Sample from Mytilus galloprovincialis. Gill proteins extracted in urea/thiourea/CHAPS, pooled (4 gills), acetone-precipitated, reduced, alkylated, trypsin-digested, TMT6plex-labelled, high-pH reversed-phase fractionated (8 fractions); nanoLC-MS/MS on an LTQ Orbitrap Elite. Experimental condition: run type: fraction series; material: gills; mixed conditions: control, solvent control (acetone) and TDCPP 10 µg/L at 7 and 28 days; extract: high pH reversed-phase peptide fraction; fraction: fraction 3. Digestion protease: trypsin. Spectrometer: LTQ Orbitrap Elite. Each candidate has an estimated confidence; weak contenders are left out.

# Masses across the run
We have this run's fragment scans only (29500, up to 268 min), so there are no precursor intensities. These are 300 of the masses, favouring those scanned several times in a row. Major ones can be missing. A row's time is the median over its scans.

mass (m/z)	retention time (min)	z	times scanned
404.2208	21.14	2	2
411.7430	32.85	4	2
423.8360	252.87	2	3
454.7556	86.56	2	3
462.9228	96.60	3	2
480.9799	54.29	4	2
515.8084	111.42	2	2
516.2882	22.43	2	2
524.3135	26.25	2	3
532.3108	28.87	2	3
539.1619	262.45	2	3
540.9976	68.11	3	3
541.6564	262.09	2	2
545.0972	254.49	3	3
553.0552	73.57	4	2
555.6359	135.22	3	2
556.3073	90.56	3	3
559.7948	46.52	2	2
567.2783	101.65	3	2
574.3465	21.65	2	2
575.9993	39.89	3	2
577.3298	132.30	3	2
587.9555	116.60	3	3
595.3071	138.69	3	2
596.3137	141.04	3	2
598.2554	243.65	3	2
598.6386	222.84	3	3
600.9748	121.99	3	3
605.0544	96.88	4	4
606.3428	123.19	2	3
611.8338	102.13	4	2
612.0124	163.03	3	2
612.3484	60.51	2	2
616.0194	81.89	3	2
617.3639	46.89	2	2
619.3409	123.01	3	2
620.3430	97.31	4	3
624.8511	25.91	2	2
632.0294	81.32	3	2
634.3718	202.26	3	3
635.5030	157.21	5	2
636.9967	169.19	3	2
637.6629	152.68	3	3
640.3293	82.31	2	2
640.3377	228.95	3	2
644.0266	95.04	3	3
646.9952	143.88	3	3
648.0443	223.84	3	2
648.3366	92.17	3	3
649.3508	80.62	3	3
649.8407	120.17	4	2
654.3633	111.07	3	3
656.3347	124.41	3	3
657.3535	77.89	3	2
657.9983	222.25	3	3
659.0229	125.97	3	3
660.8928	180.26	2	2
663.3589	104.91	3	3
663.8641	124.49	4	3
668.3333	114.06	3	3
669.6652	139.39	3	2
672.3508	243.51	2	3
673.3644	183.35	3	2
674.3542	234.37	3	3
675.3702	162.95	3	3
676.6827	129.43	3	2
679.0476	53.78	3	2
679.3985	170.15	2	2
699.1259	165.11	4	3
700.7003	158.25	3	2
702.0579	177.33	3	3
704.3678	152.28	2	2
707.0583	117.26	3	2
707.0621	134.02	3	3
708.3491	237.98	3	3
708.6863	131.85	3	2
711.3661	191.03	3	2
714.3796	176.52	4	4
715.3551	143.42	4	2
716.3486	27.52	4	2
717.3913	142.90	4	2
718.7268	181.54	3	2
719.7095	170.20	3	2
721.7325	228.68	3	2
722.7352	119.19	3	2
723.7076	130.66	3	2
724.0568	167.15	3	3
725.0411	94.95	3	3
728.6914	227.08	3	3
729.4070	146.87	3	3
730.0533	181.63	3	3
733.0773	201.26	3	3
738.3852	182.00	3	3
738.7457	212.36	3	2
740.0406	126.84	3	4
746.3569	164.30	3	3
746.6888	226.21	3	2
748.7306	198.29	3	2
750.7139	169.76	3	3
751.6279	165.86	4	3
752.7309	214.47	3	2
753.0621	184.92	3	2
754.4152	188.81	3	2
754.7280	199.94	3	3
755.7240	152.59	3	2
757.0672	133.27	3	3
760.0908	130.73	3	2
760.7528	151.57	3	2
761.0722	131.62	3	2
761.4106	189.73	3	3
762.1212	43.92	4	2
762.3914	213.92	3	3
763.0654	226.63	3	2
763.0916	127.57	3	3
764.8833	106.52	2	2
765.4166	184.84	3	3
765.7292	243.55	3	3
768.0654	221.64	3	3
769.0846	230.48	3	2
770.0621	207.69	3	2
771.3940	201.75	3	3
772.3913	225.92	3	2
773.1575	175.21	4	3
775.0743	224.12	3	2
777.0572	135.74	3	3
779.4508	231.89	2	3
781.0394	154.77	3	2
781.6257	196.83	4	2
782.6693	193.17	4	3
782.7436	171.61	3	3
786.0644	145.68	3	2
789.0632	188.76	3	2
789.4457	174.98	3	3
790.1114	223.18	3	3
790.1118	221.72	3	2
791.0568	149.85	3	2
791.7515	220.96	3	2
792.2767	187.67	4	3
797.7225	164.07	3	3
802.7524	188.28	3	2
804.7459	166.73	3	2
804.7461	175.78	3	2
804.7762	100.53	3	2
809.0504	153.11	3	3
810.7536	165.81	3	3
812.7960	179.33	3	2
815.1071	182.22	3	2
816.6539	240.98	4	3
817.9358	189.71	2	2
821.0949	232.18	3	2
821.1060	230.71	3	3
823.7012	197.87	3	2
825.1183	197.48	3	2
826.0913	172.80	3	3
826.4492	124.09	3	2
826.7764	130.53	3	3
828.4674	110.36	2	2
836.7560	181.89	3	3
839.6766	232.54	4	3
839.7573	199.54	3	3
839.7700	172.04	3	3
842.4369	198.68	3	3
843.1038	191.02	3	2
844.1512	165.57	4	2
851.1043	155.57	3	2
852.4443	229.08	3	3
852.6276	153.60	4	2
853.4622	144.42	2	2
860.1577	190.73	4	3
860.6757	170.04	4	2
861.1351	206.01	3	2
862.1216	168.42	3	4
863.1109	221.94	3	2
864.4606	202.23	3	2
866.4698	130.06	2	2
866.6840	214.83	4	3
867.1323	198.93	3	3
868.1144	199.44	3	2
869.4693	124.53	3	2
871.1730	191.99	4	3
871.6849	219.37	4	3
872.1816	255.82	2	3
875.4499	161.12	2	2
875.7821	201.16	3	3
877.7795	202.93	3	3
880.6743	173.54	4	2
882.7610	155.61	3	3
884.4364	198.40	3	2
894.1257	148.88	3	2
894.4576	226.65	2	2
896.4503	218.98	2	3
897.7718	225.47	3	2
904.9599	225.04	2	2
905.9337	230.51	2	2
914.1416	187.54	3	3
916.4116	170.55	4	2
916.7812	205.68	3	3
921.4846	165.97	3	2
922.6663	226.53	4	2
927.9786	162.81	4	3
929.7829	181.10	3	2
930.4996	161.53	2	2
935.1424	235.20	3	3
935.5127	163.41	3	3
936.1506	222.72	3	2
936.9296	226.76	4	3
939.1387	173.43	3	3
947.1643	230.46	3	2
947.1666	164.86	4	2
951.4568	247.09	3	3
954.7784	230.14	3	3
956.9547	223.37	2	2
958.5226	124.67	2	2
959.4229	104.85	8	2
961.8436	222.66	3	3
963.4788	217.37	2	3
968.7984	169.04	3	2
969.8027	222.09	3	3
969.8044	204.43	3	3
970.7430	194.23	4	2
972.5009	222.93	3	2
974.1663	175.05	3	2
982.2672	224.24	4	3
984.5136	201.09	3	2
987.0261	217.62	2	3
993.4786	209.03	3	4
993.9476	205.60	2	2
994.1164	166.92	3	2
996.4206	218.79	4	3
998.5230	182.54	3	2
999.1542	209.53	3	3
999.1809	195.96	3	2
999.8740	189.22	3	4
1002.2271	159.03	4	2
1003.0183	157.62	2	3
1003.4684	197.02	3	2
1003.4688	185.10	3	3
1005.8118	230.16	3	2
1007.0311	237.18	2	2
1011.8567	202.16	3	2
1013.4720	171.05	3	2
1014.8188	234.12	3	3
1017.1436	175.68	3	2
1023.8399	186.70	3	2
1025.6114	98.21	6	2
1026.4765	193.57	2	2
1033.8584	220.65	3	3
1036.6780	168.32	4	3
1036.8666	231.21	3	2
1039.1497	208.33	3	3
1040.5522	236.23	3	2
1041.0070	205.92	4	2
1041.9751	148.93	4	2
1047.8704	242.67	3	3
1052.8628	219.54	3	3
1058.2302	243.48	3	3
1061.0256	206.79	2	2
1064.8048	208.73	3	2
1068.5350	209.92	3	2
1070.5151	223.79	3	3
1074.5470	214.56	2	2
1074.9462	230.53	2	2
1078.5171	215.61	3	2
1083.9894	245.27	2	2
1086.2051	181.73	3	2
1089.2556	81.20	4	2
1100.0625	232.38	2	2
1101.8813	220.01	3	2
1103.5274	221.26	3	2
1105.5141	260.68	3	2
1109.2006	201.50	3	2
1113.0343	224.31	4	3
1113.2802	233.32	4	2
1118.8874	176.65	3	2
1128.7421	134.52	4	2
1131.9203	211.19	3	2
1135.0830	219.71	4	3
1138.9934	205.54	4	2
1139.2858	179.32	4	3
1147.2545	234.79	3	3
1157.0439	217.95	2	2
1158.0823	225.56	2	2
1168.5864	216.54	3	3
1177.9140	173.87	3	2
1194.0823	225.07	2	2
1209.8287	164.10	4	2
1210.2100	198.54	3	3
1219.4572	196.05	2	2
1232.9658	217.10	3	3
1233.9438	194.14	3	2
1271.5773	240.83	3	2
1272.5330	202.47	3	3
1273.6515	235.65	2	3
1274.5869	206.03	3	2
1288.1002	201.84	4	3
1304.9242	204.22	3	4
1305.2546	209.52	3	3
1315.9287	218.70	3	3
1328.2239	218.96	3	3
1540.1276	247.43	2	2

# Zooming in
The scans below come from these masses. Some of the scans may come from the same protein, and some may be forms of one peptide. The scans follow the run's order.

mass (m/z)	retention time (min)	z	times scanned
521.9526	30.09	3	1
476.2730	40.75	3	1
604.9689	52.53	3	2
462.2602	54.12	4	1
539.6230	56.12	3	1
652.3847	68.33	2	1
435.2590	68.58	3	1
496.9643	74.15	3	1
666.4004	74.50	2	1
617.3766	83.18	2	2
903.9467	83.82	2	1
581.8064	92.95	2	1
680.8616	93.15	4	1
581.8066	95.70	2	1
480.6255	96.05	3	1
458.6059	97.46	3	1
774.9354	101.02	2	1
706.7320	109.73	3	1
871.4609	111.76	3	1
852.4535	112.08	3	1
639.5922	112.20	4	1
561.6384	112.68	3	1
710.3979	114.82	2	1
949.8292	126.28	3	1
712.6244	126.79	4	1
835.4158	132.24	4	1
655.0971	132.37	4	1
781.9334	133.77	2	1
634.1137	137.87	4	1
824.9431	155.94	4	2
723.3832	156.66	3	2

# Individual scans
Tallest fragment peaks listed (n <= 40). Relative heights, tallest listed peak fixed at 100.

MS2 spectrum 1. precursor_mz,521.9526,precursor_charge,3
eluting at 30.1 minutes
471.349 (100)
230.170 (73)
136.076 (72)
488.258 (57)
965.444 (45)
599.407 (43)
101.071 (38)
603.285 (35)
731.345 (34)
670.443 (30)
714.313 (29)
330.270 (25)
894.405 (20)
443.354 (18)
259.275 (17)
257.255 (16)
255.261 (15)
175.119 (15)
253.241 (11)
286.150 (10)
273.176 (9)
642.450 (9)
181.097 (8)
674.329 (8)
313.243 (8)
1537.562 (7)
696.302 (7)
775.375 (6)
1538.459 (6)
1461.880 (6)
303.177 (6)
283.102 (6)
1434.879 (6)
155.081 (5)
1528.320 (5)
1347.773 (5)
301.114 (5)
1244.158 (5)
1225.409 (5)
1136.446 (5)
Fragment assignments: 175.119 = y1 +R; 303.177 = y2 +Q; 488.258 = y4 +GQ; 603.285 = y5 +D; 731.345 = y6 +Q; 894.405 = y7 +Y; 965.444 = y8 +A; 471.349 = b2 +K[TMT6plex]L; 599.407 = b3 +Q; 670.443 = b4 +A; 286.150 = y2-NH3; 714.313 = y6-NH3; 330.270 = a1; 443.354 = a2; 642.450 = a4; 301.114 = int. QDG; 101.071 = imm Q; 136.076 = imm Y; 230.170 = cleaved tag
Candidate sequences:
1. K[TMT6plex]LQAYQDGQQR | 0.98
From: Rootletin (MGAL_10B030738, A0A8B6DTX0)

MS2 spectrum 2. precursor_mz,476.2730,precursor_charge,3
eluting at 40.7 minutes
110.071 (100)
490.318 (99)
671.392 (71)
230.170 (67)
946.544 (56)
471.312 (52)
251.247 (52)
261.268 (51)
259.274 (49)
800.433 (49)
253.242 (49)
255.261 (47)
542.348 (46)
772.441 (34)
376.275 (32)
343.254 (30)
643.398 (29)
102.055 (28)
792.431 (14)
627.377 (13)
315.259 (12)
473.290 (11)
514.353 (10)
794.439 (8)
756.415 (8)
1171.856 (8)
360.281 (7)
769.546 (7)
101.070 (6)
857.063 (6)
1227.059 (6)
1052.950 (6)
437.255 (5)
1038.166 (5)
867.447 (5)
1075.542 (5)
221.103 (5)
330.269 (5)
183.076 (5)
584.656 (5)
Fragment assignments: 376.275 = y1 +K[TMT6plex]; 490.318 = y2 +N; 627.377 = y3 +H; 756.415 = y4 +E; 343.254 = b1 +[TMT6plex]-I; 471.312 = b2 +Q; 542.348 = b3 +A; 671.392 = b4 +E; 800.433 = b5 +E; 473.290 = y2-NH3; 867.447 = y5-H2O; 315.259 = a1; 514.353 = a3; 643.398 = a4; 772.441 = a5; 101.070 = imm Q; 102.055 = imm E; 110.071 = imm H; 230.170 = cleaved tag
Candidate sequences:
1. [TMT6plex]-IQAEEHNK[TMT6plex] | 0.99
From: Rootletin (MGAL_10B030738, A0A8B6DTX0)

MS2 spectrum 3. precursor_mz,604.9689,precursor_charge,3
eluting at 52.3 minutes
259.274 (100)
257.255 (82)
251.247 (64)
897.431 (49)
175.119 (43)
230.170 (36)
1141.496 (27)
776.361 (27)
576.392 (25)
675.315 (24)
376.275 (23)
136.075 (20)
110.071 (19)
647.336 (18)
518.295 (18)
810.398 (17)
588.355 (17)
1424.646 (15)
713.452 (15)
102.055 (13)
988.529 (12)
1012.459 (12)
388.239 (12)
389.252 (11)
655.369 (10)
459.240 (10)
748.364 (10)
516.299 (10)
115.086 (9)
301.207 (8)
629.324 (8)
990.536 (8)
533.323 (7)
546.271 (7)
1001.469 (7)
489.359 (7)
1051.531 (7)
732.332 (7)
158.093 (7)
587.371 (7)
Fragment assignments: 175.119 = y1 +R; 389.252 = y3 +TI; 518.295 = y4 +E; 647.336 = y5 +E; 810.398 = y6 +Y; 897.431 = y7 +S; 1012.459 = y8 +D; 1141.496 = y9 +E; 301.207 = b1 +[TMT6plex]-A; 388.239 = b2 +S; 516.299 = b3 +Q; 1424.646 = b10; 158.093 = y1-NH3; 629.324 = y5-H2O; 655.369 = b4-NH3; 102.055 = imm E; 136.075 = imm Y; 230.170 = cleaved tag
Candidate sequences:
1. [TMT6plex]-ASQREDSYEETIR | 0.99
From: Tropomyosin (P91958)

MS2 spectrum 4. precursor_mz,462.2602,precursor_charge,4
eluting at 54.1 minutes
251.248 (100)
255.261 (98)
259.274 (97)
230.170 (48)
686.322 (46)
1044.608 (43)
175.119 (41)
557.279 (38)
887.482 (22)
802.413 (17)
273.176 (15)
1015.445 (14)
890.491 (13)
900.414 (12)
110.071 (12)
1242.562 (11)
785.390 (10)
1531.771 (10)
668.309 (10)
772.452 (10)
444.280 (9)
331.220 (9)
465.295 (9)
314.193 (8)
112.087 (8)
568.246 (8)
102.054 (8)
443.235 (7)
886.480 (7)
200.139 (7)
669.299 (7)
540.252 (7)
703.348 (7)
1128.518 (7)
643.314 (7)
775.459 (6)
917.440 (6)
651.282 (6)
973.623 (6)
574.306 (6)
Fragment assignments: 175.119 = y1 +R; 331.220 = y2 +R; 574.306 = y4 +NE; 703.348 = y5 +E; 802.413 = y6 +V; 917.440 = y7 +D; 465.295 = b4²⁺; 1044.608 = b5 +D; 314.193 = y2-NH3; 443.235 = y3-NH3; 557.279 = y4-NH3; 686.322 = y5-NH3; 785.390 = y6-NH3; 900.414 = y7-NH3; 1015.445 = y8-NH3; 1128.518 = y9-NH3; 1242.562 = y10-NH3; 102.054 = imm E; 112.087 = imm R-NH3; 230.170 = cleaved tag
Candidate sequences:
1. [TMT6plex]-K[TMT6plex]NLDDVENERR | 0.99
From: Rootletin (MGAL_10B030738, A0A8B6DTX0)

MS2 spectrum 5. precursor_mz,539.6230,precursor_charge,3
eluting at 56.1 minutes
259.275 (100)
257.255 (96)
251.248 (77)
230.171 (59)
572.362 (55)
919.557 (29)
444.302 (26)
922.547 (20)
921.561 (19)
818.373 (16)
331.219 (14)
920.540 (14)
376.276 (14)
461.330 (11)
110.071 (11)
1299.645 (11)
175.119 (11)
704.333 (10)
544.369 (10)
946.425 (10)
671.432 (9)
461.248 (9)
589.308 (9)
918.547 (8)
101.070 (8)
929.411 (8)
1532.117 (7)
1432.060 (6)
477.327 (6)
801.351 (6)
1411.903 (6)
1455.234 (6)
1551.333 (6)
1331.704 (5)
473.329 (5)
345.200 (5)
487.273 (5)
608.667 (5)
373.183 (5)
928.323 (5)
Fragment assignments: 175.119 = y1 +R; 461.248 = y4 +ASQ; 589.308 = y5 +Q; 704.333 = y6 +D; 818.373 = y7 +N; 331.219 = b1 +[TMT6plex]-T; 444.302 = b2 +L; 572.362 = b3 +Q; 671.432 = b4 +V; 373.183 = y3-NH3; 801.351 = y7-NH3; 929.411 = y8-NH3; 544.369 = a3; 101.070 = imm Q; 230.171 = cleaved tag
Candidate sequences:
1. [TMT6plex]-TLQVQNDQASQR | 0.99
From: Tropomyosin (P91958)

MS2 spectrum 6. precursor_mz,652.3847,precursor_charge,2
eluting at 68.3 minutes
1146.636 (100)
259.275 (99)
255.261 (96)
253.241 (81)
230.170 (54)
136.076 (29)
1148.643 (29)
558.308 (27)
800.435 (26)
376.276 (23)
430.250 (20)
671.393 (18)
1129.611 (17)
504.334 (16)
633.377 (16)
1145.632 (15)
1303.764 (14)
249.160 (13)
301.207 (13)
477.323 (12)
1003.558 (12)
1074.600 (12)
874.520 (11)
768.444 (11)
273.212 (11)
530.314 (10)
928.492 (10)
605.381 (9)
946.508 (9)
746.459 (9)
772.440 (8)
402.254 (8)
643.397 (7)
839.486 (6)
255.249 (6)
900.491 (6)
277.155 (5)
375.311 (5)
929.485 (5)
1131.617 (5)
Fragment assignments: 376.276 = y1 +K[TMT6plex]; 504.334 = y2 +Q; 633.377 = y3 +E; 746.459 = y4 +L; 874.520 = y5 +Q; 1003.558 = y6 +E; 301.207 = b1 +[TMT6plex]-A; 430.250 = b2 +E; 558.308 = b3 +Q; 671.393 = b4 +L; 800.435 = b5 +E; 928.492 = b6 +Q; 273.212 = a1; 402.254 = a2; 530.314 = a3; 643.397 = a4; 772.440 = a5; 1303.764 = p; 230.170 = cleaved tag
Candidate sequences:
1. [TMT6plex]-AEQLEQK[TMT6plex] | 0.99
From: Tropomyosin (P91958)

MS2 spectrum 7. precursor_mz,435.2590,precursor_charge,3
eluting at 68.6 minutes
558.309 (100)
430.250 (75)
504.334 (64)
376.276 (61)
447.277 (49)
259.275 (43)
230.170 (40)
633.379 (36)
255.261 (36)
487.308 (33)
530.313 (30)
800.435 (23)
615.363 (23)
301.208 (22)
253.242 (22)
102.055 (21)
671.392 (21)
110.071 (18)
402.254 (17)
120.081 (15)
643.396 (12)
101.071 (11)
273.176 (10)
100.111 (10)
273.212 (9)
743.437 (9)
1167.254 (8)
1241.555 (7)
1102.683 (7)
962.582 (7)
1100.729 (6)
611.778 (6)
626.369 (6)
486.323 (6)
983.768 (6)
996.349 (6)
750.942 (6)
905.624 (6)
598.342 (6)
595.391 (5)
The same neutral mass as scan 6, at another charge and at about the same time. Recurring here: that scan's b1, b2, b3, b4, b5, y1, y2 and y3.
Fragment assignments: 376.276 = y1 +K[TMT6plex]; 504.334 = y2 +Q; 633.379 = y3 +E; 301.208 = b1 +[TMT6plex]-A; 430.250 = b2 +E; 558.309 = b3 +Q; 671.392 = b4 +L; 800.435 = b5 +E; 486.323 = y2-H2O; 487.308 = y2-NH3; 615.363 = y3-H2O; 273.212 = a1; 402.254 = a2; 530.313 = a3; 643.396 = a4; 101.071 = imm Q; 102.055 = imm E; 230.170 = cleaved tag
Candidate sequences:
1. [TMT6plex]-AEQLEQK[TMT6plex] | 0.99
From: Tropomyosin (P91958)

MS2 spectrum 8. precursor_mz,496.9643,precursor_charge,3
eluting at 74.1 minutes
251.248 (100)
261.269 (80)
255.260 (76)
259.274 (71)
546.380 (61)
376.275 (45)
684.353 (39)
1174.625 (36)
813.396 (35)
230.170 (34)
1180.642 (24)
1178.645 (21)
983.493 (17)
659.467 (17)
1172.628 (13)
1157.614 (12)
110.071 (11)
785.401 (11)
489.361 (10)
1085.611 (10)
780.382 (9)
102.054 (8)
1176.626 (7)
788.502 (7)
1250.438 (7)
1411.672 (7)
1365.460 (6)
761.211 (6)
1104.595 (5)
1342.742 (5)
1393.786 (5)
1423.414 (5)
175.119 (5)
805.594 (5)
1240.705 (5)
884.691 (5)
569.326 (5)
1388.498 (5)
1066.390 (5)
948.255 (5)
Fragment assignments: 376.275 = y1 +K[TMT6plex]; 489.361 = y2 +I; 546.380 = y3 +G; 659.467 = y4 +L; 788.502 = y5 +E; 569.326 = b3-NH3; 684.353 = b4-NH3; 813.396 = b5-NH3; 983.493 = b7-NH3; 102.054 = imm E; 230.170 = cleaved tag
Candidate sequences:
1. [TMT6plex]-AERDELGIK[TMT6plex] | 0.95
From: Rootletin (MGAL_10B030738, A0A8B6DTX0)

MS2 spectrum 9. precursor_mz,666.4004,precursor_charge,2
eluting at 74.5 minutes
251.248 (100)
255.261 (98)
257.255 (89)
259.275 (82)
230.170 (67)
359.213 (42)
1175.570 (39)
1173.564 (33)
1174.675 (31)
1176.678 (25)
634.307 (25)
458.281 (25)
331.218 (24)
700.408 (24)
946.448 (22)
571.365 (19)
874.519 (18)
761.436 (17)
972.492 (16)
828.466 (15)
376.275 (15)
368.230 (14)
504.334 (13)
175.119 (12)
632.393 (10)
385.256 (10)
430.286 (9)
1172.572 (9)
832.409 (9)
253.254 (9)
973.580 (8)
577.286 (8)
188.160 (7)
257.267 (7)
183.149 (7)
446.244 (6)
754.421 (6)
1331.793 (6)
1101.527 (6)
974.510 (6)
Fragment assignments: 376.275 = y1 +K[TMT6plex]; 504.334 = y2 +Q; 632.393 = y3 +Q; 761.436 = y4 +E; 874.519 = y5 +L; 973.580 = y6 +V; 359.213 = b1 +[TMT6plex]-E; 458.281 = b2 +V; 571.365 = b3 +L; 700.408 = b4 +E; 828.466 = b5 +Q; 331.218 = a1; 430.286 = a2; 1331.793 = p; 230.170 = cleaved tag
Candidate sequences:
1. [TMT6plex]-EVLEQQK[TMT6plex] | 0.99
From: Rootletin (MGAL_10B030738, A0A8B6DTX0)
Likely interfering peptide: [TMT6plex]-ESMGPTNPIR/2 at m/z 665.85, with 175.119 = y1; 385.256 = y3; 446.244 = b2; 577.286 = b3; 634.307 = b4; 754.421 = y7; 832.409 = b6; 946.448 = b7; 972.492 = y9

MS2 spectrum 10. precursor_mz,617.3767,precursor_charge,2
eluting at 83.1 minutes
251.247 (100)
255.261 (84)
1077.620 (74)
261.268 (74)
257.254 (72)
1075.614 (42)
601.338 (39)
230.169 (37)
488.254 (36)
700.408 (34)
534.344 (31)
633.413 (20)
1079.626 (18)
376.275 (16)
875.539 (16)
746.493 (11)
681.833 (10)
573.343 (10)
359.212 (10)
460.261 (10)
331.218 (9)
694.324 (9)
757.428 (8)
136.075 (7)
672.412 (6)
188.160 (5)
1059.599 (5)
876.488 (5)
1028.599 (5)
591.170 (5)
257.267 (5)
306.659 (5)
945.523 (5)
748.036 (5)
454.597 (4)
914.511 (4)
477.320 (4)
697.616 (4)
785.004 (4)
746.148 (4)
Fragment assignments: 376.275 = y1 +K[TMT6plex]; 477.320 = y2 +T; 534.344 = y3 +G; 633.413 = y4 +V; 746.493 = y5 +L; 875.539 = y6 +E; 359.212 = b1 +[TMT6plex]-E; 488.254 = b2 +E; 601.338 = b3 +L; 700.408 = b4 +V; 757.428 = b5 +G; 331.218 = a1; 460.261 = a2; 573.343 = a3; 672.412 = a4; 230.169 = cleaved tag
Candidate sequences:
1. [TMT6plex]-EELVGTK[TMT6plex] | 0.99
From: Rootletin (MGAL_10B030738, A0A8B6DTX0)

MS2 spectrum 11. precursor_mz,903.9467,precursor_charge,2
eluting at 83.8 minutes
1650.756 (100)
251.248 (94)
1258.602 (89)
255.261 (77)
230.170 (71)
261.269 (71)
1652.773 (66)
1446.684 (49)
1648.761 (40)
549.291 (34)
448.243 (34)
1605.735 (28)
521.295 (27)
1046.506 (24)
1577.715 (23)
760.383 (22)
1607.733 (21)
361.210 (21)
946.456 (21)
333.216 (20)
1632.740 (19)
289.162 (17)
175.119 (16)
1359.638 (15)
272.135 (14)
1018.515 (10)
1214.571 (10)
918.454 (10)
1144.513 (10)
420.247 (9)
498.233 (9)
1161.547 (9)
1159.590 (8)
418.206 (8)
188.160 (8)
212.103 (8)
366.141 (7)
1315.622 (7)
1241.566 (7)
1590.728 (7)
Fragment assignments: 175.119 = y1 +R; 289.162 = y2 +N; 418.206 = y3 +E; 946.456 = y8; 1161.547 = y10 +NT; 1258.602 = y11 +P; 1359.638 = y12 +T; 1446.684 = y13 +S; 361.210 = b1 +[TMT6plex]-M; 448.243 = b2 +S; 549.291 = b3 +T; 760.383 = b5 +PN; 918.454 = b7 +TG; 1046.506 = b8 +Q; 1159.590 = b9 +L; 272.135 = y2-NH3; 1144.513 = y10-NH3; 1241.566 = y11-NH3; 333.216 = a1; 420.247 = a2; 521.295 = a3; 1018.515 = a8; 212.103 = int. PN; 498.233 = int. PNTGQ; 230.170 = cleaved tag
Candidate sequences:
1. [TMT6plex]-MSTPNTGQLTEENR | 0.99
From: Rootletin (MGAL_10B030738, A0A8B6DTX0)

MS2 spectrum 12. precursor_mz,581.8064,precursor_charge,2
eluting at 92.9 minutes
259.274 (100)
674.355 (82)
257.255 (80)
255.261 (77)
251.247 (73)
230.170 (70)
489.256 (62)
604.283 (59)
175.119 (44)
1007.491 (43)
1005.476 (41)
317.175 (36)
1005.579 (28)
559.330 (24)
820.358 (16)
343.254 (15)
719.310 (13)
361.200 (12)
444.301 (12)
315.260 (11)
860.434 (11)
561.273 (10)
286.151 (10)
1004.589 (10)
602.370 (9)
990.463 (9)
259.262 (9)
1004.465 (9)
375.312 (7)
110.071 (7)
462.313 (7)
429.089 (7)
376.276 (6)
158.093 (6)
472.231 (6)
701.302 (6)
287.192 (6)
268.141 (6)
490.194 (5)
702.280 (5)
Fragment assignments: 175.119 = y1 +R; 489.256 = y3 +WQ; 604.283 = y4 +D; 719.310 = y5 +N[Deamidated]; 820.358 = y6 +T; 343.254 = b1 +[TMT6plex]-L; 444.301 = b2 +T; 559.330 = b3 +N[Deamidated]; 674.355 = b4 +D; 860.434 = b5 +W; 158.093 = y1-NH3; 286.151 = y2-NH3; 472.231 = y3-NH3; 701.302 = y5-H2O; 702.280 = y5-NH3; 315.260 = a1; 230.170 = cleaved tag
Candidate sequences:
1. [TMT6plex]-LTN[Deamidated]DWQR | 0.99
From: Rootletin (MGAL_10B030738, A0A8B6DTX0)

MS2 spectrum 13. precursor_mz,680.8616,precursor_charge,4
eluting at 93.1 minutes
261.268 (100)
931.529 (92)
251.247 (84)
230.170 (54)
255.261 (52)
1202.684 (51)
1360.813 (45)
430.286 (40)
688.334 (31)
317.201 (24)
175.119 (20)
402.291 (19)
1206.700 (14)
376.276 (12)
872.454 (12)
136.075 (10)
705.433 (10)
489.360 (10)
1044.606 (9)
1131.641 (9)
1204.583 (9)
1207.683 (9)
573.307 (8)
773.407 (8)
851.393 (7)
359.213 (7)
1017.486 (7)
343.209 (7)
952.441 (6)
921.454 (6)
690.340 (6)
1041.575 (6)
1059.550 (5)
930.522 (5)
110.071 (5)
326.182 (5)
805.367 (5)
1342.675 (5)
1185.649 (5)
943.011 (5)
Fragment assignments: 175.119 = y1 +R; 343.209 = y3 +PA; 359.213 = b1 +[TMT6plex]-E; 573.307 = b3 +VD; 688.334 = b4 +D; 851.393 = b5 +Y; 952.441 = b6 +T; 805.367 = b12²⁺; 326.182 = y3-NH3; 430.286 = a2; 136.075 = imm Y; 230.170 = cleaved tag
Candidate sequences:
1. [TMT6plex]-EVDDYTIRGEDSNPSK[TMT6plex]IPAR | 0.90
From: Rootletin (MGAL_10B030738, A0A8B6DTX0)

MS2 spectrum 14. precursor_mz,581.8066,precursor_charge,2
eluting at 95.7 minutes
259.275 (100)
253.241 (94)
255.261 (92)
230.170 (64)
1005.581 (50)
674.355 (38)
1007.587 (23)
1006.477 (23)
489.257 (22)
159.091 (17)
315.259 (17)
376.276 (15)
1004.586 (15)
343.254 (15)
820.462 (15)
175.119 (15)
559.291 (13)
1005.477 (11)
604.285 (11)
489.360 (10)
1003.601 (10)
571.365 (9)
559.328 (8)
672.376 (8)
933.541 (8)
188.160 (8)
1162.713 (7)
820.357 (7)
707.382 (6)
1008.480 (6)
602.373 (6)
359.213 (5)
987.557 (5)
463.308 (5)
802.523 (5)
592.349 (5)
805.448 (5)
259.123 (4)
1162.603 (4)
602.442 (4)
The same precursor as scan 12, but 3 min later. Recurring here: that scan's b1, b3, b4, y1, y3, y4 and y6.
Fragment assignments: 175.119 = y1 +R; 489.257 = y3 +WQ; 604.285 = y4 +D; 820.357 = y6 +TN[Deamidated]; 343.254 = b1 +[TMT6plex]-L; 559.328 = b3 +TN[Deamidated]; 674.355 = b4 +D; 315.259 = a1; 1162.603 = p; 159.091 = imm W; 230.170 = cleaved tag
Candidate sequences:
1. [TMT6plex]-LTN[Deamidated]DWQR | 0.95
From: Rootletin (MGAL_10B030738, A0A8B6DTX0)

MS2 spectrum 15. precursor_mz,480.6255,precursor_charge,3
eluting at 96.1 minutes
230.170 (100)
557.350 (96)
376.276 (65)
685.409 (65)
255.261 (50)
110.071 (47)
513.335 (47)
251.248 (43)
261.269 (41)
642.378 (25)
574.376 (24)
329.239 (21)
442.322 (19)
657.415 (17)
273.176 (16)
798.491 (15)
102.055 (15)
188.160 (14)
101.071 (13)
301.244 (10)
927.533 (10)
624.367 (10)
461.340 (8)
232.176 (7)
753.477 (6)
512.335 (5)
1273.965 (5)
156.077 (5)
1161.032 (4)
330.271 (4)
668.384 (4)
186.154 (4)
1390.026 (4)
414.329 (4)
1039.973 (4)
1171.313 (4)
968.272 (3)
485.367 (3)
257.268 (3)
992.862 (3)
Fragment assignments: 376.276 = y1 +K[TMT6plex]; 513.335 = y2 +H; 642.378 = y3 +E; 329.239 = b1 +[TMT6plex]-V; 442.322 = b2 +I; 557.350 = b3 +D; 685.409 = b4 +Q; 798.491 = b5 +L; 927.533 = b6 +E; 624.367 = y3-H2O; 668.384 = b4-NH3; 301.244 = a1; 414.329 = a2; 657.415 = a4; 101.071 = imm Q; 102.055 = imm E; 110.071 = imm H; 230.170 = cleaved tag
Candidate sequences:
1. [TMT6plex]-VIDQLEHK[TMT6plex] | 0.99
From: Rootletin (MGAL_10B030738, A0A8B6DTX0)

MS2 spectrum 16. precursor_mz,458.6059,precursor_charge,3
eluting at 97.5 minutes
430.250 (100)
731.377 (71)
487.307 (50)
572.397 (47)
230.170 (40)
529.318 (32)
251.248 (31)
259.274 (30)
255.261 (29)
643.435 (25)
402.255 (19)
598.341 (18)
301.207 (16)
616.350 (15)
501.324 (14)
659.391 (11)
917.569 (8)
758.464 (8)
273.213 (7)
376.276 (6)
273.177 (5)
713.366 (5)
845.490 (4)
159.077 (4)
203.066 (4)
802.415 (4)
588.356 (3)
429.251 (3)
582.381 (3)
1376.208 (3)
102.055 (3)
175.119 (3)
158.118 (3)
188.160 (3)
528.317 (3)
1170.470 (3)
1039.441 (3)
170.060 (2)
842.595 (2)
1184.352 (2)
Fragment assignments: 376.276 = y1 +K[TMT6plex]; 572.397 = y3 +LT[Dehydrated]; 643.435 = y4 +A; 758.464 = y5 +D; 845.490 = y6 +S; 301.207 = b1 +[TMT6plex]-A; 430.250 = b2 +E; 529.318 = b3 +V; 616.350 = b4 +S; 731.377 = b5 +D; 802.415 = b6 +A; 598.341 = b4-H2O; 713.366 = b5-H2O; 273.213 = a1; 402.255 = a2; 501.324 = a3; 588.356 = a4; 203.066 = int. SD; 102.055 = imm E; 230.170 = cleaved tag
Candidate sequences:
1. [TMT6plex]-AEVSDALT[Dehydrated]K[TMT6plex] | 0.90
From: Rootletin (MGAL_10B030738, A0A8B6DTX0)

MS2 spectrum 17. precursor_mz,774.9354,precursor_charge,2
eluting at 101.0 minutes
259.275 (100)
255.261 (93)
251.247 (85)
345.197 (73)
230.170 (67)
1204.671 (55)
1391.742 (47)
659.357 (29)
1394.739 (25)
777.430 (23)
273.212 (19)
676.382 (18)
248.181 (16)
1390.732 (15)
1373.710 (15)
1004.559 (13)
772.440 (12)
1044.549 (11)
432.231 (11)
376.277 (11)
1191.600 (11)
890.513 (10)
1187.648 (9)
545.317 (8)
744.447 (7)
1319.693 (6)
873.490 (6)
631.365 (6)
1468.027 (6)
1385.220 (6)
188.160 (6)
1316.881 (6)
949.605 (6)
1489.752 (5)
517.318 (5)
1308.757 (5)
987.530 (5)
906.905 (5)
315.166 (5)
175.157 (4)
Fragment assignments: 376.277 = y1 +K[TMT6plex]; 676.382 = y4 +GNE; 777.430 = y5 +T; 890.513 = y6 +L; 1004.559 = y7 +N; 1204.671 = y9 +SL; 345.197 = b1 +[TMT6plex]-N[Deamidated]; 432.231 = b2 +S; 545.317 = b3 +L; 659.357 = b4 +N; 772.440 = b5 +L; 873.490 = b6 +T; 1044.549 = b8 +GN; 987.530 = y7-NH3; 1187.648 = y9-NH3; 517.318 = a3; 631.365 = a4; 744.447 = a5; 315.166 = int. SLN; 230.170 = cleaved tag
Candidate sequences:
1. [TMT6plex]-N[Deamidated]SLNLTGNEK[TMT6plex] | 0.99
From: Rootletin (MGAL_10B030738, A0A8B6DTX0)

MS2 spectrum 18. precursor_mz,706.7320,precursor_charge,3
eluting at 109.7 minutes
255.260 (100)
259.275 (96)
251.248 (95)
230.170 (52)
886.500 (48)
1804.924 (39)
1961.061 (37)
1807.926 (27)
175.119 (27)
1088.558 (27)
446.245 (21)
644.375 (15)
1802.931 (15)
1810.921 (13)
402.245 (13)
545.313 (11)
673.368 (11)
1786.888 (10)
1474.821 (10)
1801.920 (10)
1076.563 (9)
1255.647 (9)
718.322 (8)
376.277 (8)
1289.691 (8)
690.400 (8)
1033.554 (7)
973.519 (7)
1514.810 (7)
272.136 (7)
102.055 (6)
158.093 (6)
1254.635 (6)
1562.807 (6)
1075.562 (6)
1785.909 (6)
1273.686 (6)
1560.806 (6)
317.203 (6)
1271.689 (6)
Fragment assignments: 175.119 = y1 +R; 402.245 = y3 +IN; 644.375 = y5 +LE; 886.500 = y7 +LE; 1088.558 = y9 +SD; 317.203 = b1 +[TMT6plex]-S; 446.245 = b2 +E; 545.313 = b3 +V; 673.368 = b4 +Q; 1474.821 = b9; 158.093 = y1-NH3; 272.136 = y2-NH3; 102.055 = imm E; 230.170 = cleaved tag
Candidate sequences:
1. [TMT6plex]-SEVQK[TMT6plex]SDLELEINR | 0.99
From: Rootletin (MGAL_10B030738, A0A8B6DTX0)

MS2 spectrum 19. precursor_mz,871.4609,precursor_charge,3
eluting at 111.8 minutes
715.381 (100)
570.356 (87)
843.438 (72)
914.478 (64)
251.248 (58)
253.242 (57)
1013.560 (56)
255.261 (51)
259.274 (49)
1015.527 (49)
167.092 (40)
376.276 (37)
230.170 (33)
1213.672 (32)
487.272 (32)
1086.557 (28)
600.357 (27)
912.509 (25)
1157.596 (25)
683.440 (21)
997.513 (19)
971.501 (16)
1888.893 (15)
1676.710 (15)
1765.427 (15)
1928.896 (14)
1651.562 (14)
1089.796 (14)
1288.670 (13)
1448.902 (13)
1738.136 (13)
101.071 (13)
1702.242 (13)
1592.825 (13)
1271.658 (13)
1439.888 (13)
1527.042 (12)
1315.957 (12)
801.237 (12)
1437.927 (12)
Fragment assignments: 376.276 = y1 +K[TMT6plex]; 570.356 = y2 +H[Carbamidomethyl]; 683.440 = y3 +I; 912.509 = y5 +ND; 1013.560 = y6 +T; 1213.672 = y8 +SL; 487.272 = b2 +[TMT6plex]-EQ; 600.357 = b3 +L; 715.381 = b4 +D; 843.438 = b5 +Q; 914.478 = b6 +A; 1015.527 = b7 +T; 1086.557 = b8 +A; 1157.596 = b9 +A; 997.513 = b7-H2O; 101.071 = imm Q; 230.170 = cleaved tag
Candidate sequences:
1. [TMT6plex]-EQLDQATAANQSLTNDIH[Carbamidomethyl]K[TMT6plex] | 0.90
From: Rootletin (MGAL_10B030738, A0A8B6DTX0)

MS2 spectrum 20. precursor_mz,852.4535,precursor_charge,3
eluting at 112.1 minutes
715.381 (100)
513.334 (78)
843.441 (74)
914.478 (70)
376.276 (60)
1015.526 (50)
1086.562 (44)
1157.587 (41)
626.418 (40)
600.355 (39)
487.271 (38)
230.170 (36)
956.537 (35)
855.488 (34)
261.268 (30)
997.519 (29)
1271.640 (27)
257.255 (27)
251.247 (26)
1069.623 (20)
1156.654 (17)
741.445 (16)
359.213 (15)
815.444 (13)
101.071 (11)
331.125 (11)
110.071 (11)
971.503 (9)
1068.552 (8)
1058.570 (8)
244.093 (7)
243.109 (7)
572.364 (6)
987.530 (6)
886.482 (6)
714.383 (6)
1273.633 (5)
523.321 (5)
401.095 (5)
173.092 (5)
Relative to scan 19, the neutral mass is about 57.02 Da lighter. Recurring here: that scan's b2, b3, b4, b5, b6, b7, b8 and y1. Shifted by that mass: scan 19's y2 to 513.334, y3 to 626.418, y5 to 855.488, y6 to 956.537, y8 to 1156.654.
Fragment assignments: 376.276 = y1 +K[TMT6plex]; 513.334 = y2 +H; 626.418 = y3 +I; 741.445 = y4 +D; 855.488 = y5 +N; 956.537 = y6 +T; 1069.623 = y7 +L; 1156.654 = y8 +S; 359.213 = b1 +[TMT6plex]-E; 487.271 = b2 +Q; 600.355 = b3 +L; 715.381 = b4 +D; 843.441 = b5 +Q; 914.478 = b6 +A; 1015.526 = b7 +T; 1086.562 = b8 +A; 1271.640 = b10 +AN; 997.519 = b7-H2O; 1068.552 = b8-H2O; 572.364 = a3; 815.444 = a5; 886.482 = a6; 987.530 = a7; 1058.570 = a8; 173.092 = int. AT; 243.109 = int. NQ; 244.093 = int. DQ; 331.125 = int. TND; 101.071 = imm Q; 110.071 = imm H; 230.170 = cleaved tag
Candidate sequences:
1. [TMT6plex]-EQLDQATAANQSLTNDIHK[TMT6plex] | 0.99
From: Rootletin (MGAL_10B030738, A0A8B6DTX0)

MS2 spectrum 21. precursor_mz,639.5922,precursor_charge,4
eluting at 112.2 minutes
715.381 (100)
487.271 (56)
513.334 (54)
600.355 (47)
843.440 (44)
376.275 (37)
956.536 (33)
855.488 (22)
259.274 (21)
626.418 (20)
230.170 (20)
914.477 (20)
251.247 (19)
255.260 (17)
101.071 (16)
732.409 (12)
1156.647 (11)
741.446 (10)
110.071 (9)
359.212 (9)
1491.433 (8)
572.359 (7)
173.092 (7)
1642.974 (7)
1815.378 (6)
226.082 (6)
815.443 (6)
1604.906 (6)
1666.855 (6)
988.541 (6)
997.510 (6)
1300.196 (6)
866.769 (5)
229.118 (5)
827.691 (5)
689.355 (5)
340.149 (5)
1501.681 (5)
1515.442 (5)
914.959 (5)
Same neutral mass as scan 20, in a different charge state and at about the same time. The peaks in common include that scan's b6, y1, y2, y3, y4, y5, y6 and y8.
Fragment assignments: 376.275 = y1 +K[TMT6plex]; 513.334 = y2 +H; 626.418 = y3 +I; 741.446 = y4 +D; 855.488 = y5 +N; 956.536 = y6 +T; 1156.647 = y8 +SL; 359.212 = b1 +[TMT6plex]-E; 487.271 = b2 +Q; 600.355 = b3 +L; 715.381 = b4 +D; 843.440 = b5 +Q; 914.477 = b6 +A; 997.510 = b7-H2O; 572.359 = a3; 815.443 = a5; 173.092 = int. AT; 229.118 = int. LD; 101.071 = imm Q; 110.071 = imm H; 230.170 = cleaved tag
Candidate sequences:
1. [TMT6plex]-EQLDQATAANQSLTNDIHK[TMT6plex] | 0.99
From: Rootletin (MGAL_10B030738, A0A8B6DTX0)

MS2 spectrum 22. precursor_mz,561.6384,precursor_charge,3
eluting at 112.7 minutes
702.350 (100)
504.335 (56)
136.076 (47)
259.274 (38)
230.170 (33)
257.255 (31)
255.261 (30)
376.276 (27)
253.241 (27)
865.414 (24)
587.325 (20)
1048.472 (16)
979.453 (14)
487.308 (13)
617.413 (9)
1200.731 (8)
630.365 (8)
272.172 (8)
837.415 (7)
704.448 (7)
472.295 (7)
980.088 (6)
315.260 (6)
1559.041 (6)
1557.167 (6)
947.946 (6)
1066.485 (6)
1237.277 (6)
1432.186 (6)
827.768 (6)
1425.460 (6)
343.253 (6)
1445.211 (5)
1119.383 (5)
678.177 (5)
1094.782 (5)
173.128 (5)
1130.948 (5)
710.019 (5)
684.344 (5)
Fragment assignments: 376.276 = y1 +K[TMT6plex]; 504.335 = y2 +Q; 617.413 = y3 +L; 704.448 = y4 +S; 343.253 = b1 +[TMT6plex]-I; 472.295 = b2 +E; 587.325 = b3 +D; 702.350 = b4 +D; 865.414 = b5 +Y; 979.453 = b6 +N; 1066.485 = b7 +S; 487.308 = y2-NH3; 684.344 = b4-H2O; 1048.472 = b7-H2O; 315.260 = a1; 837.415 = a5; 136.076 = imm Y; 230.170 = cleaved tag
Candidate sequences:
1. [TMT6plex]-IEDDYNSLQK[TMT6plex] | 0.99
From: Tropomyosin (P91958)

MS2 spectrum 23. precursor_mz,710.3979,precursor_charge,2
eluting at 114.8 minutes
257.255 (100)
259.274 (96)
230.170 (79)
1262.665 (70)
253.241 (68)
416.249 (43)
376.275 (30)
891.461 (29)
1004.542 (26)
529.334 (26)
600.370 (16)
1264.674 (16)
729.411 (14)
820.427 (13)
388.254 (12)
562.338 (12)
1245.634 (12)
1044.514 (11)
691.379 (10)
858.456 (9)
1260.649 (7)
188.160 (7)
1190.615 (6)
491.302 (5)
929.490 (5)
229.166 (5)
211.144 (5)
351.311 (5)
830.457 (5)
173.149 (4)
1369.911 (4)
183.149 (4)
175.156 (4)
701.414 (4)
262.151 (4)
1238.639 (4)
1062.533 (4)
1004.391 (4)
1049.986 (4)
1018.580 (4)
Fragment assignments: 376.275 = y1 +K[TMT6plex]; 491.302 = y2 +D; 562.338 = y3 +A; 691.379 = y4 +E; 820.427 = y5 +E; 891.461 = y6 +A; 1004.542 = y7 +I; 416.249 = b1 +[TMT6plex]-W; 529.334 = b2 +I; 600.370 = b3 +A; 729.411 = b4 +E; 858.456 = b5 +E; 929.490 = b6 +A; 1044.514 = b7 +D; 388.254 = a1; 701.414 = a4; 830.457 = a5; 230.170 = cleaved tag
Candidate sequences:
1. [TMT6plex]-WIAEEADK[TMT6plex] | 0.99
From: Tropomyosin (P91958)

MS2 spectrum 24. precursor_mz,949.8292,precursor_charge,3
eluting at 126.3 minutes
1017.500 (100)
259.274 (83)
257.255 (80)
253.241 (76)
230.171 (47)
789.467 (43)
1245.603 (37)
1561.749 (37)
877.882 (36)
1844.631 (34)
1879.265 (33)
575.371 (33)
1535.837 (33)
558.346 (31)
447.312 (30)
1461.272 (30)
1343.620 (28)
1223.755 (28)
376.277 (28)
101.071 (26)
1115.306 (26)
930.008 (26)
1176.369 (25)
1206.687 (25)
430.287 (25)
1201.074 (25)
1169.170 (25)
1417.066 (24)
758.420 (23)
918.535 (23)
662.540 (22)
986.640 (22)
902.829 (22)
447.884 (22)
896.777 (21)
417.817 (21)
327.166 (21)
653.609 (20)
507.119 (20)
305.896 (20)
Fragment assignments: 376.277 = y1 +K[TMT6plex]; 447.312 = y2 +A; 575.371 = y3 +Q; 789.467 = y5 +DV; 430.287 = b2 +[TMT6plex]-SI; 558.346 = b3 +Q; 1017.500 = b7; 1245.603 = b9 +LD; 1201.074 = y19-NH3²⁺; 101.071 = imm Q; 230.171 = cleaved tag
Candidate sequences:
1. [TMT6plex]-SIQTENDLDNTQTQLQDVQAK[TMT6plex] | 0.90
From: Tropomyosin (P91958)

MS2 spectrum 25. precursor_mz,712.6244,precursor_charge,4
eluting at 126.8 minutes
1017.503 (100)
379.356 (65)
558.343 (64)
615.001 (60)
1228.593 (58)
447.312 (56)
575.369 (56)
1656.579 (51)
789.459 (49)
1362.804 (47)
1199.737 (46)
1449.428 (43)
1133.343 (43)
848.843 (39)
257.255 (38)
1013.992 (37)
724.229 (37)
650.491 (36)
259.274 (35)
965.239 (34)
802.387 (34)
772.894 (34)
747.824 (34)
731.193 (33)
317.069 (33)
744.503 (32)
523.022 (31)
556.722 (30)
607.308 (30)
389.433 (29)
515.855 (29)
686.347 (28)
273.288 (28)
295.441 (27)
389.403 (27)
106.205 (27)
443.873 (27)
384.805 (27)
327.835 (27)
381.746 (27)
Same neutral mass as scan 24, in a different charge state. The peaks in common include scan 24's b3, b7, y2, y3 and y5.
Fragment assignments: 447.312 = y2 +AK[TMT6plex]; 575.369 = y3 +Q; 789.459 = y5 +DV; 558.343 = b3 +[TMT6plex]-SIQ; 1017.503 = b7; 1228.593 = b9-NH3
Candidate sequences:
1. [TMT6plex]-SIQTENDLDNTQTQLQDVQAK[TMT6plex] | 0.90
From: Tropomyosin (P91958)

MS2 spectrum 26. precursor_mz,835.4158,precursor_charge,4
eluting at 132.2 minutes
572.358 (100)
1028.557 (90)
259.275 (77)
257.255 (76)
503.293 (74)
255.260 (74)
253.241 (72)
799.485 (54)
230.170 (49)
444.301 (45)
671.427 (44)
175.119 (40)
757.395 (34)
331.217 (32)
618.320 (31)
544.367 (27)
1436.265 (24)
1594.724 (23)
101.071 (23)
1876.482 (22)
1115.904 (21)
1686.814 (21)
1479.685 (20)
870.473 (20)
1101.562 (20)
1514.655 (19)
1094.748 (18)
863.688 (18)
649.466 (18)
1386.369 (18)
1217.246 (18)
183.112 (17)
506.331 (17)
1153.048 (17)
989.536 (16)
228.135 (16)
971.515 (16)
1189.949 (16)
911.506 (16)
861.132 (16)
Compared with scan 5, this peptide measures about 1721.79 Da heavier. The peaks in common include scan 5's b1, b2, b3, b4 and y1.
Fragment assignments: 175.119 = y1 +R; 503.293 = y4 +LTN; 618.320 = y5 +D; 331.217 = b1 +[TMT6plex]-T; 444.301 = b2 +L; 572.358 = b3 +Q; 671.427 = b4 +V; 799.485 = b5 +Q; 1028.557 = b7 +ND; 757.395 = y6-NH3; 870.473 = y7-NH3; 971.515 = y8-NH3; 1594.724 = y13-NH3; 544.367 = a3; 228.135 = int. QV; 101.071 = imm Q; 230.170 = cleaved tag
Candidate sequences:
1. [TMT6plex]-TLQVQNDQASQREDSYEETIRDLTNR | 0.90
From: Tropomyosin (P91958)

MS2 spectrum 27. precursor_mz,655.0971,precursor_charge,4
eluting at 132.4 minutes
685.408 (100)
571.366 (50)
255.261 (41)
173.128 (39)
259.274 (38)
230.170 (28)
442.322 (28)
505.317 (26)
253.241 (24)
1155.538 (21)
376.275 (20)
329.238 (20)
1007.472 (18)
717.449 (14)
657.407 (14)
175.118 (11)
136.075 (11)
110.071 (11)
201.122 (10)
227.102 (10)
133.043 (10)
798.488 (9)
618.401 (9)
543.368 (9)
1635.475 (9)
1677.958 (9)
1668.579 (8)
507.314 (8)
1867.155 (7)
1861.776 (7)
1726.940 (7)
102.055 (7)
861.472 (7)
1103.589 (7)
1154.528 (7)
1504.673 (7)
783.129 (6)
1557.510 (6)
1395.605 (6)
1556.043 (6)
Fragment assignments: 376.275 = y1 +K[TMT6plex]; 505.317 = y2 +E; 618.401 = y3 +L; 329.238 = b1 +[TMT6plex]-V; 442.322 = b2 +L; 571.366 = b3 +E; 685.408 = b4 +N; 798.488 = b5 +L; 543.368 = a3; 657.407 = a4; 102.055 = imm E; 133.043 = imm C(cam); 230.170 = cleaved tag
Candidate sequences:
1. [TMT6plex]-VLENLNC[Carbamidomethyl]GNDERIDQLEK[TMT6plex] | 0.99
From: Tropomyosin (P91958)

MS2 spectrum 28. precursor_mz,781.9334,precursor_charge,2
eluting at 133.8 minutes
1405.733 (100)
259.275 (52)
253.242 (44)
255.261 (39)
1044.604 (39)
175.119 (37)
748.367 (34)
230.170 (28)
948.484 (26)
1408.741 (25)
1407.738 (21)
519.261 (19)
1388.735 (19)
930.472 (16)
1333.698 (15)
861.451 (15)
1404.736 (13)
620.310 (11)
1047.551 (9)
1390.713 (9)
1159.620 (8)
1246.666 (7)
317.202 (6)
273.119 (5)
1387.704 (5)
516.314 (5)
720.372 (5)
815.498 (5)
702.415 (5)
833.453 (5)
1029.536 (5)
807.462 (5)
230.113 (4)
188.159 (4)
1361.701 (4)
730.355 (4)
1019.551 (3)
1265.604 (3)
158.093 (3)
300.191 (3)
Fragment assignments: 175.119 = y1 +R; 516.314 = y4 +LLD; 702.415 = y6 +SV; 815.498 = y7 +L; 1044.604 = y9 +TQ; 1246.666 = y11 +SD; 317.202 = b1 +[TMT6plex]-S; 519.261 = b3 +SD; 620.310 = b4 +T; 748.367 = b5 +Q; 861.451 = b6 +L; 948.484 = b7 +S; 1047.551 = b8 +V; 1388.735 = b11 +LLD; 158.093 = y1-NH3; 273.119 = y2-NH3; 730.355 = b5-H2O; 930.472 = b7-H2O; 1029.536 = b8-H2O; 720.372 = a5; 833.453 = a6; 1019.551 = a8; 230.113 = int. TQ; 300.191 = int. LSV; 230.170 = cleaved tag
Candidate sequences:
1. [TMT6plex]-SSDTQLSVLLDR | 0.99
From: Rootletin (MGAL_10B030738, A0A8B6DTX0)

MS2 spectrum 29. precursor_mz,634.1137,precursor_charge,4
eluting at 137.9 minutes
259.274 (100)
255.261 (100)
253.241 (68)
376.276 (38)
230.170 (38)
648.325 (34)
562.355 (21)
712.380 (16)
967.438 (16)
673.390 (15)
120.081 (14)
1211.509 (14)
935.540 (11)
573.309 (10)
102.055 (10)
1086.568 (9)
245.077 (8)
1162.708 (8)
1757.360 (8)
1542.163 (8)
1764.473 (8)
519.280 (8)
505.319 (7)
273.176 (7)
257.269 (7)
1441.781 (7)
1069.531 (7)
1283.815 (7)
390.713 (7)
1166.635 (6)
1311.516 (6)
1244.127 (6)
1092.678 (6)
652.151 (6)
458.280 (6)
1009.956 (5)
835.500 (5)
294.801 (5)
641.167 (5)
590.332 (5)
Fragment assignments: 376.276 = y1 +K[TMT6plex]; 505.319 = y2 +E; 1092.678 = y5 +TEK[TMT6plex]; 458.280 = b2 +[TMT6plex]-EV; 573.309 = b3 +D; 1086.568 = b7; 1441.781 = b10 +ELL; 712.380 = b4-NH3; 1069.531 = b7-NH3; 102.055 = imm E; 230.170 = cleaved tag
Candidate sequences:
1. [TMT6plex]-EVDRLEDELLTEK[TMT6plex]EK[TMT6plex] | 0.90
From: Tropomyosin (P91958)

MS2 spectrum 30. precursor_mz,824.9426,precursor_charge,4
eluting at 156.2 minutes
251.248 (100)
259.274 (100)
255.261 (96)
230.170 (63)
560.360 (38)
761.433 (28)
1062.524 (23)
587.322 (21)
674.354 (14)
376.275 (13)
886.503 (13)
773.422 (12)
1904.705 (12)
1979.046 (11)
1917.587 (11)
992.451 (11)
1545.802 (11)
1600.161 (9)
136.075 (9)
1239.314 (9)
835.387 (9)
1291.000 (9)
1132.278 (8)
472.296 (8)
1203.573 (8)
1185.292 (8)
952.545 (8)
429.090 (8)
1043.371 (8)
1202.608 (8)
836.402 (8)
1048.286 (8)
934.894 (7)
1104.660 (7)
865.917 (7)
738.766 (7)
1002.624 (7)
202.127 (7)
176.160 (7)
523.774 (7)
Fragment assignments: 376.275 = y1 +K[TMT6plex]; 560.360 = y3 +PS; 761.433 = y5 +SN; 1062.524 = y8 +GED; 472.296 = b2 +[TMT6plex]-LE; 587.322 = b3 +D; 674.354 = b4 +S; 773.422 = b5 +V; 886.503 = b6 +L; 136.075 = imm Y; 230.170 = cleaved tag
Candidate sequences:
1. [TMT6plex]-LEDSVLK[TMT6plex]EVDDYTIRGEDSNPSK[TMT6plex] | 0.90
From: Rootletin (MGAL_10B030738, A0A8B6DTX0)

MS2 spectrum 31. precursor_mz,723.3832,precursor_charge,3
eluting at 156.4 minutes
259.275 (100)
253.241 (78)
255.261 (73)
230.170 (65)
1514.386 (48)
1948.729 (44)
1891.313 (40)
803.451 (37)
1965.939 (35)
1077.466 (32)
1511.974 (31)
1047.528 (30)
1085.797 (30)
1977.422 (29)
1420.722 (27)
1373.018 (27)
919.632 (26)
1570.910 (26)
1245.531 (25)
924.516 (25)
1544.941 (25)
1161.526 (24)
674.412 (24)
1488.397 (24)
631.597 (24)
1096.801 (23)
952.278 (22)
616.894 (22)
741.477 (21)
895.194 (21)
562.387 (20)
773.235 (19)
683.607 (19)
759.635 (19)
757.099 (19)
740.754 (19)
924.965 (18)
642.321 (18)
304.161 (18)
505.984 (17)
Fragment assignments: 304.161 = y2 +ER; 674.412 = b4; 803.451 = b5 +E; 1047.528 = b7 +ED; 230.170 = cleaved tag
Candidate sequences:
1. [TMT6plex]-ISMLEEDIMK[TMT6plex]SEER | 0.90
From: Tropomyosin (P91958)

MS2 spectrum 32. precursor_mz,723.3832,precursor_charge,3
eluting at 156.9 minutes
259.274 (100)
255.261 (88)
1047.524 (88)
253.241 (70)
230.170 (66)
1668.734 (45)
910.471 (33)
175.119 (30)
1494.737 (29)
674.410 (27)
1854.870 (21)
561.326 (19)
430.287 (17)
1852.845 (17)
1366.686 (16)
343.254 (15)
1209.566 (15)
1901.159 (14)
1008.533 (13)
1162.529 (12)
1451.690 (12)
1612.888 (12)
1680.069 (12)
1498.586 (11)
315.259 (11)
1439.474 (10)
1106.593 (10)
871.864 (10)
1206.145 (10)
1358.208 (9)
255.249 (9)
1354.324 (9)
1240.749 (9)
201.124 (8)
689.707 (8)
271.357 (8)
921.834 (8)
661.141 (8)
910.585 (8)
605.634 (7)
Fragment assignments: 175.119 = y1 +R; 1008.533 = y6; 1494.737 = y10; 343.254 = b1 +[TMT6plex]-I; 430.287 = b2 +S; 561.326 = b3 +M; 674.410 = b4 +L; 1047.524 = b7 +EED; 315.259 = a1; 230.170 = cleaved tag
Candidate sequences:
1. [TMT6plex]-ISMLEEDIMK[TMT6plex]SEER | 0.99
From: Tropomyosin (P91958)

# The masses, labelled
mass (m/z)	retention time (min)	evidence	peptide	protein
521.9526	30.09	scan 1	K[TMT6plex]LQAYQDGQQR	Rootletin (A0A8B6DTX0)
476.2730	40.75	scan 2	[TMT6plex]-IQAEEHNK[TMT6plex]	Rootletin (A0A8B6DTX0)
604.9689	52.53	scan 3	[TMT6plex]-ASQREDSYEETIR	Tropomyosin (P91958)
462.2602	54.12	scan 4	[TMT6plex]-K[TMT6plex]NLDDVENERR	Rootletin (A0A8B6DTX0)
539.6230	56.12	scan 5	[TMT6plex]-TLQVQNDQASQR	Tropomyosin (P91958)
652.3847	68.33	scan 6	[TMT6plex]-AEQLEQK[TMT6plex]	Tropomyosin (P91958)
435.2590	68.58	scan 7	[TMT6plex]-AEQLEQK[TMT6plex]	Tropomyosin (P91958)
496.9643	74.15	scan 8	[TMT6plex]-AERDELGIK[TMT6plex]	Rootletin (A0A8B6DTX0)
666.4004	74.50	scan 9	[TMT6plex]-EVLEQQK[TMT6plex]	Rootletin (A0A8B6DTX0)
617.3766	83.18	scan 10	[TMT6plex]-EELVGTK[TMT6plex]	Rootletin (A0A8B6DTX0)
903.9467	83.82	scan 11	[TMT6plex]-MSTPNTGQLTEENR	Rootletin (A0A8B6DTX0)
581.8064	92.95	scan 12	[TMT6plex]-LTN[Deamidated]DWQR	Rootletin (A0A8B6DTX0)
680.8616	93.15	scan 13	[TMT6plex]-EVDDYTIRGEDSNPSK[TMT6plex]IPAR	Rootletin (A0A8B6DTX0)
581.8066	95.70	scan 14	[TMT6plex]-LTN[Deamidated]DWQR	Rootletin (A0A8B6DTX0)
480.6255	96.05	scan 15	[TMT6plex]-VIDQLEHK[TMT6plex]	Rootletin (A0A8B6DTX0)
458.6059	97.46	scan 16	[TMT6plex]-AEVSDALT[Dehydrated]K[TMT6plex]	Rootletin (A0A8B6DTX0)
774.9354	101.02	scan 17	[TMT6plex]-N[Deamidated]SLNLTGNEK[TMT6plex]	Rootletin (A0A8B6DTX0)
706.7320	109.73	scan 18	[TMT6plex]-SEVQK[TMT6plex]SDLELEINR	Rootletin (A0A8B6DTX0)
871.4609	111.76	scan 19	[TMT6plex]-EQLDQATAANQSLTNDIH[Carbamidomethyl]K[TMT6plex]	Rootletin (A0A8B6DTX0)
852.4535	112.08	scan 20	[TMT6plex]-EQLDQATAANQSLTNDIHK[TMT6plex]	Rootletin (A0A8B6DTX0)
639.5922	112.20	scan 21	[TMT6plex]-EQLDQATAANQSLTNDIHK[TMT6plex]	Rootletin (A0A8B6DTX0)
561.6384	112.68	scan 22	[TMT6plex]-IEDDYNSLQK[TMT6plex]	Tropomyosin (P91958)
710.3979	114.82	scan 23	[TMT6plex]-WIAEEADK[TMT6plex]	Tropomyosin (P91958)
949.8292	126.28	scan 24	[TMT6plex]-SIQTENDLDNTQTQLQDVQAK[TMT6plex]	Tropomyosin (P91958)
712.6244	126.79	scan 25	[TMT6plex]-SIQTENDLDNTQTQLQDVQAK[TMT6plex]	Tropomyosin (P91958)
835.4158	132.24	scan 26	[TMT6plex]-TLQVQNDQASQREDSYEETIRDLTNR	Tropomyosin (P91958)
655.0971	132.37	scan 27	[TMT6plex]-VLENLNC[Carbamidomethyl]GNDERIDQLEK[TMT6plex]	Tropomyosin (P91958)
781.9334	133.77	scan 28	[TMT6plex]-SSDTQLSVLLDR	Rootletin (A0A8B6DTX0)
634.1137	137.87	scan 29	[TMT6plex]-EVDRLEDELLTEK[TMT6plex]EK[TMT6plex]	Tropomyosin (P91958)
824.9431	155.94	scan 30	[TMT6plex]-LEDSVLK[TMT6plex]EVDDYTIRGEDSNPSK[TMT6plex]	Rootletin (A0A8B6DTX0)
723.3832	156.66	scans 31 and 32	[TMT6plex]-ISMLEEDIMK[TMT6plex]SEER	Tropomyosin (P91958)

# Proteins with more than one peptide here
- Scans 1, 2, 4, 8, 9, 10, 11, 12, 13, 14, 15, 16, 17, 18, 19, 20, 21, 28 and 30: 16 peptides of Rootletin (MGAL_10B030738, A0A8B6DTX0). These scans cover residues 49-75, 96-109, 127-135, 182-192, 279-304, 386-397, 446-453, 593-603, 635-644, 706-713, 719-725 and 736-765 of its 1630 residues.
- Scans 3, 5, 6, 7, 22, 23, 24, 25, 26, 27, 29, 31 and 32: 10 peptides of Tropomyosin (P91958). These scans cover residues 22-28, 39-48, 50-70, 92-105, 129-146, 153-160, 206-231 and 252-266 of its 284 residues.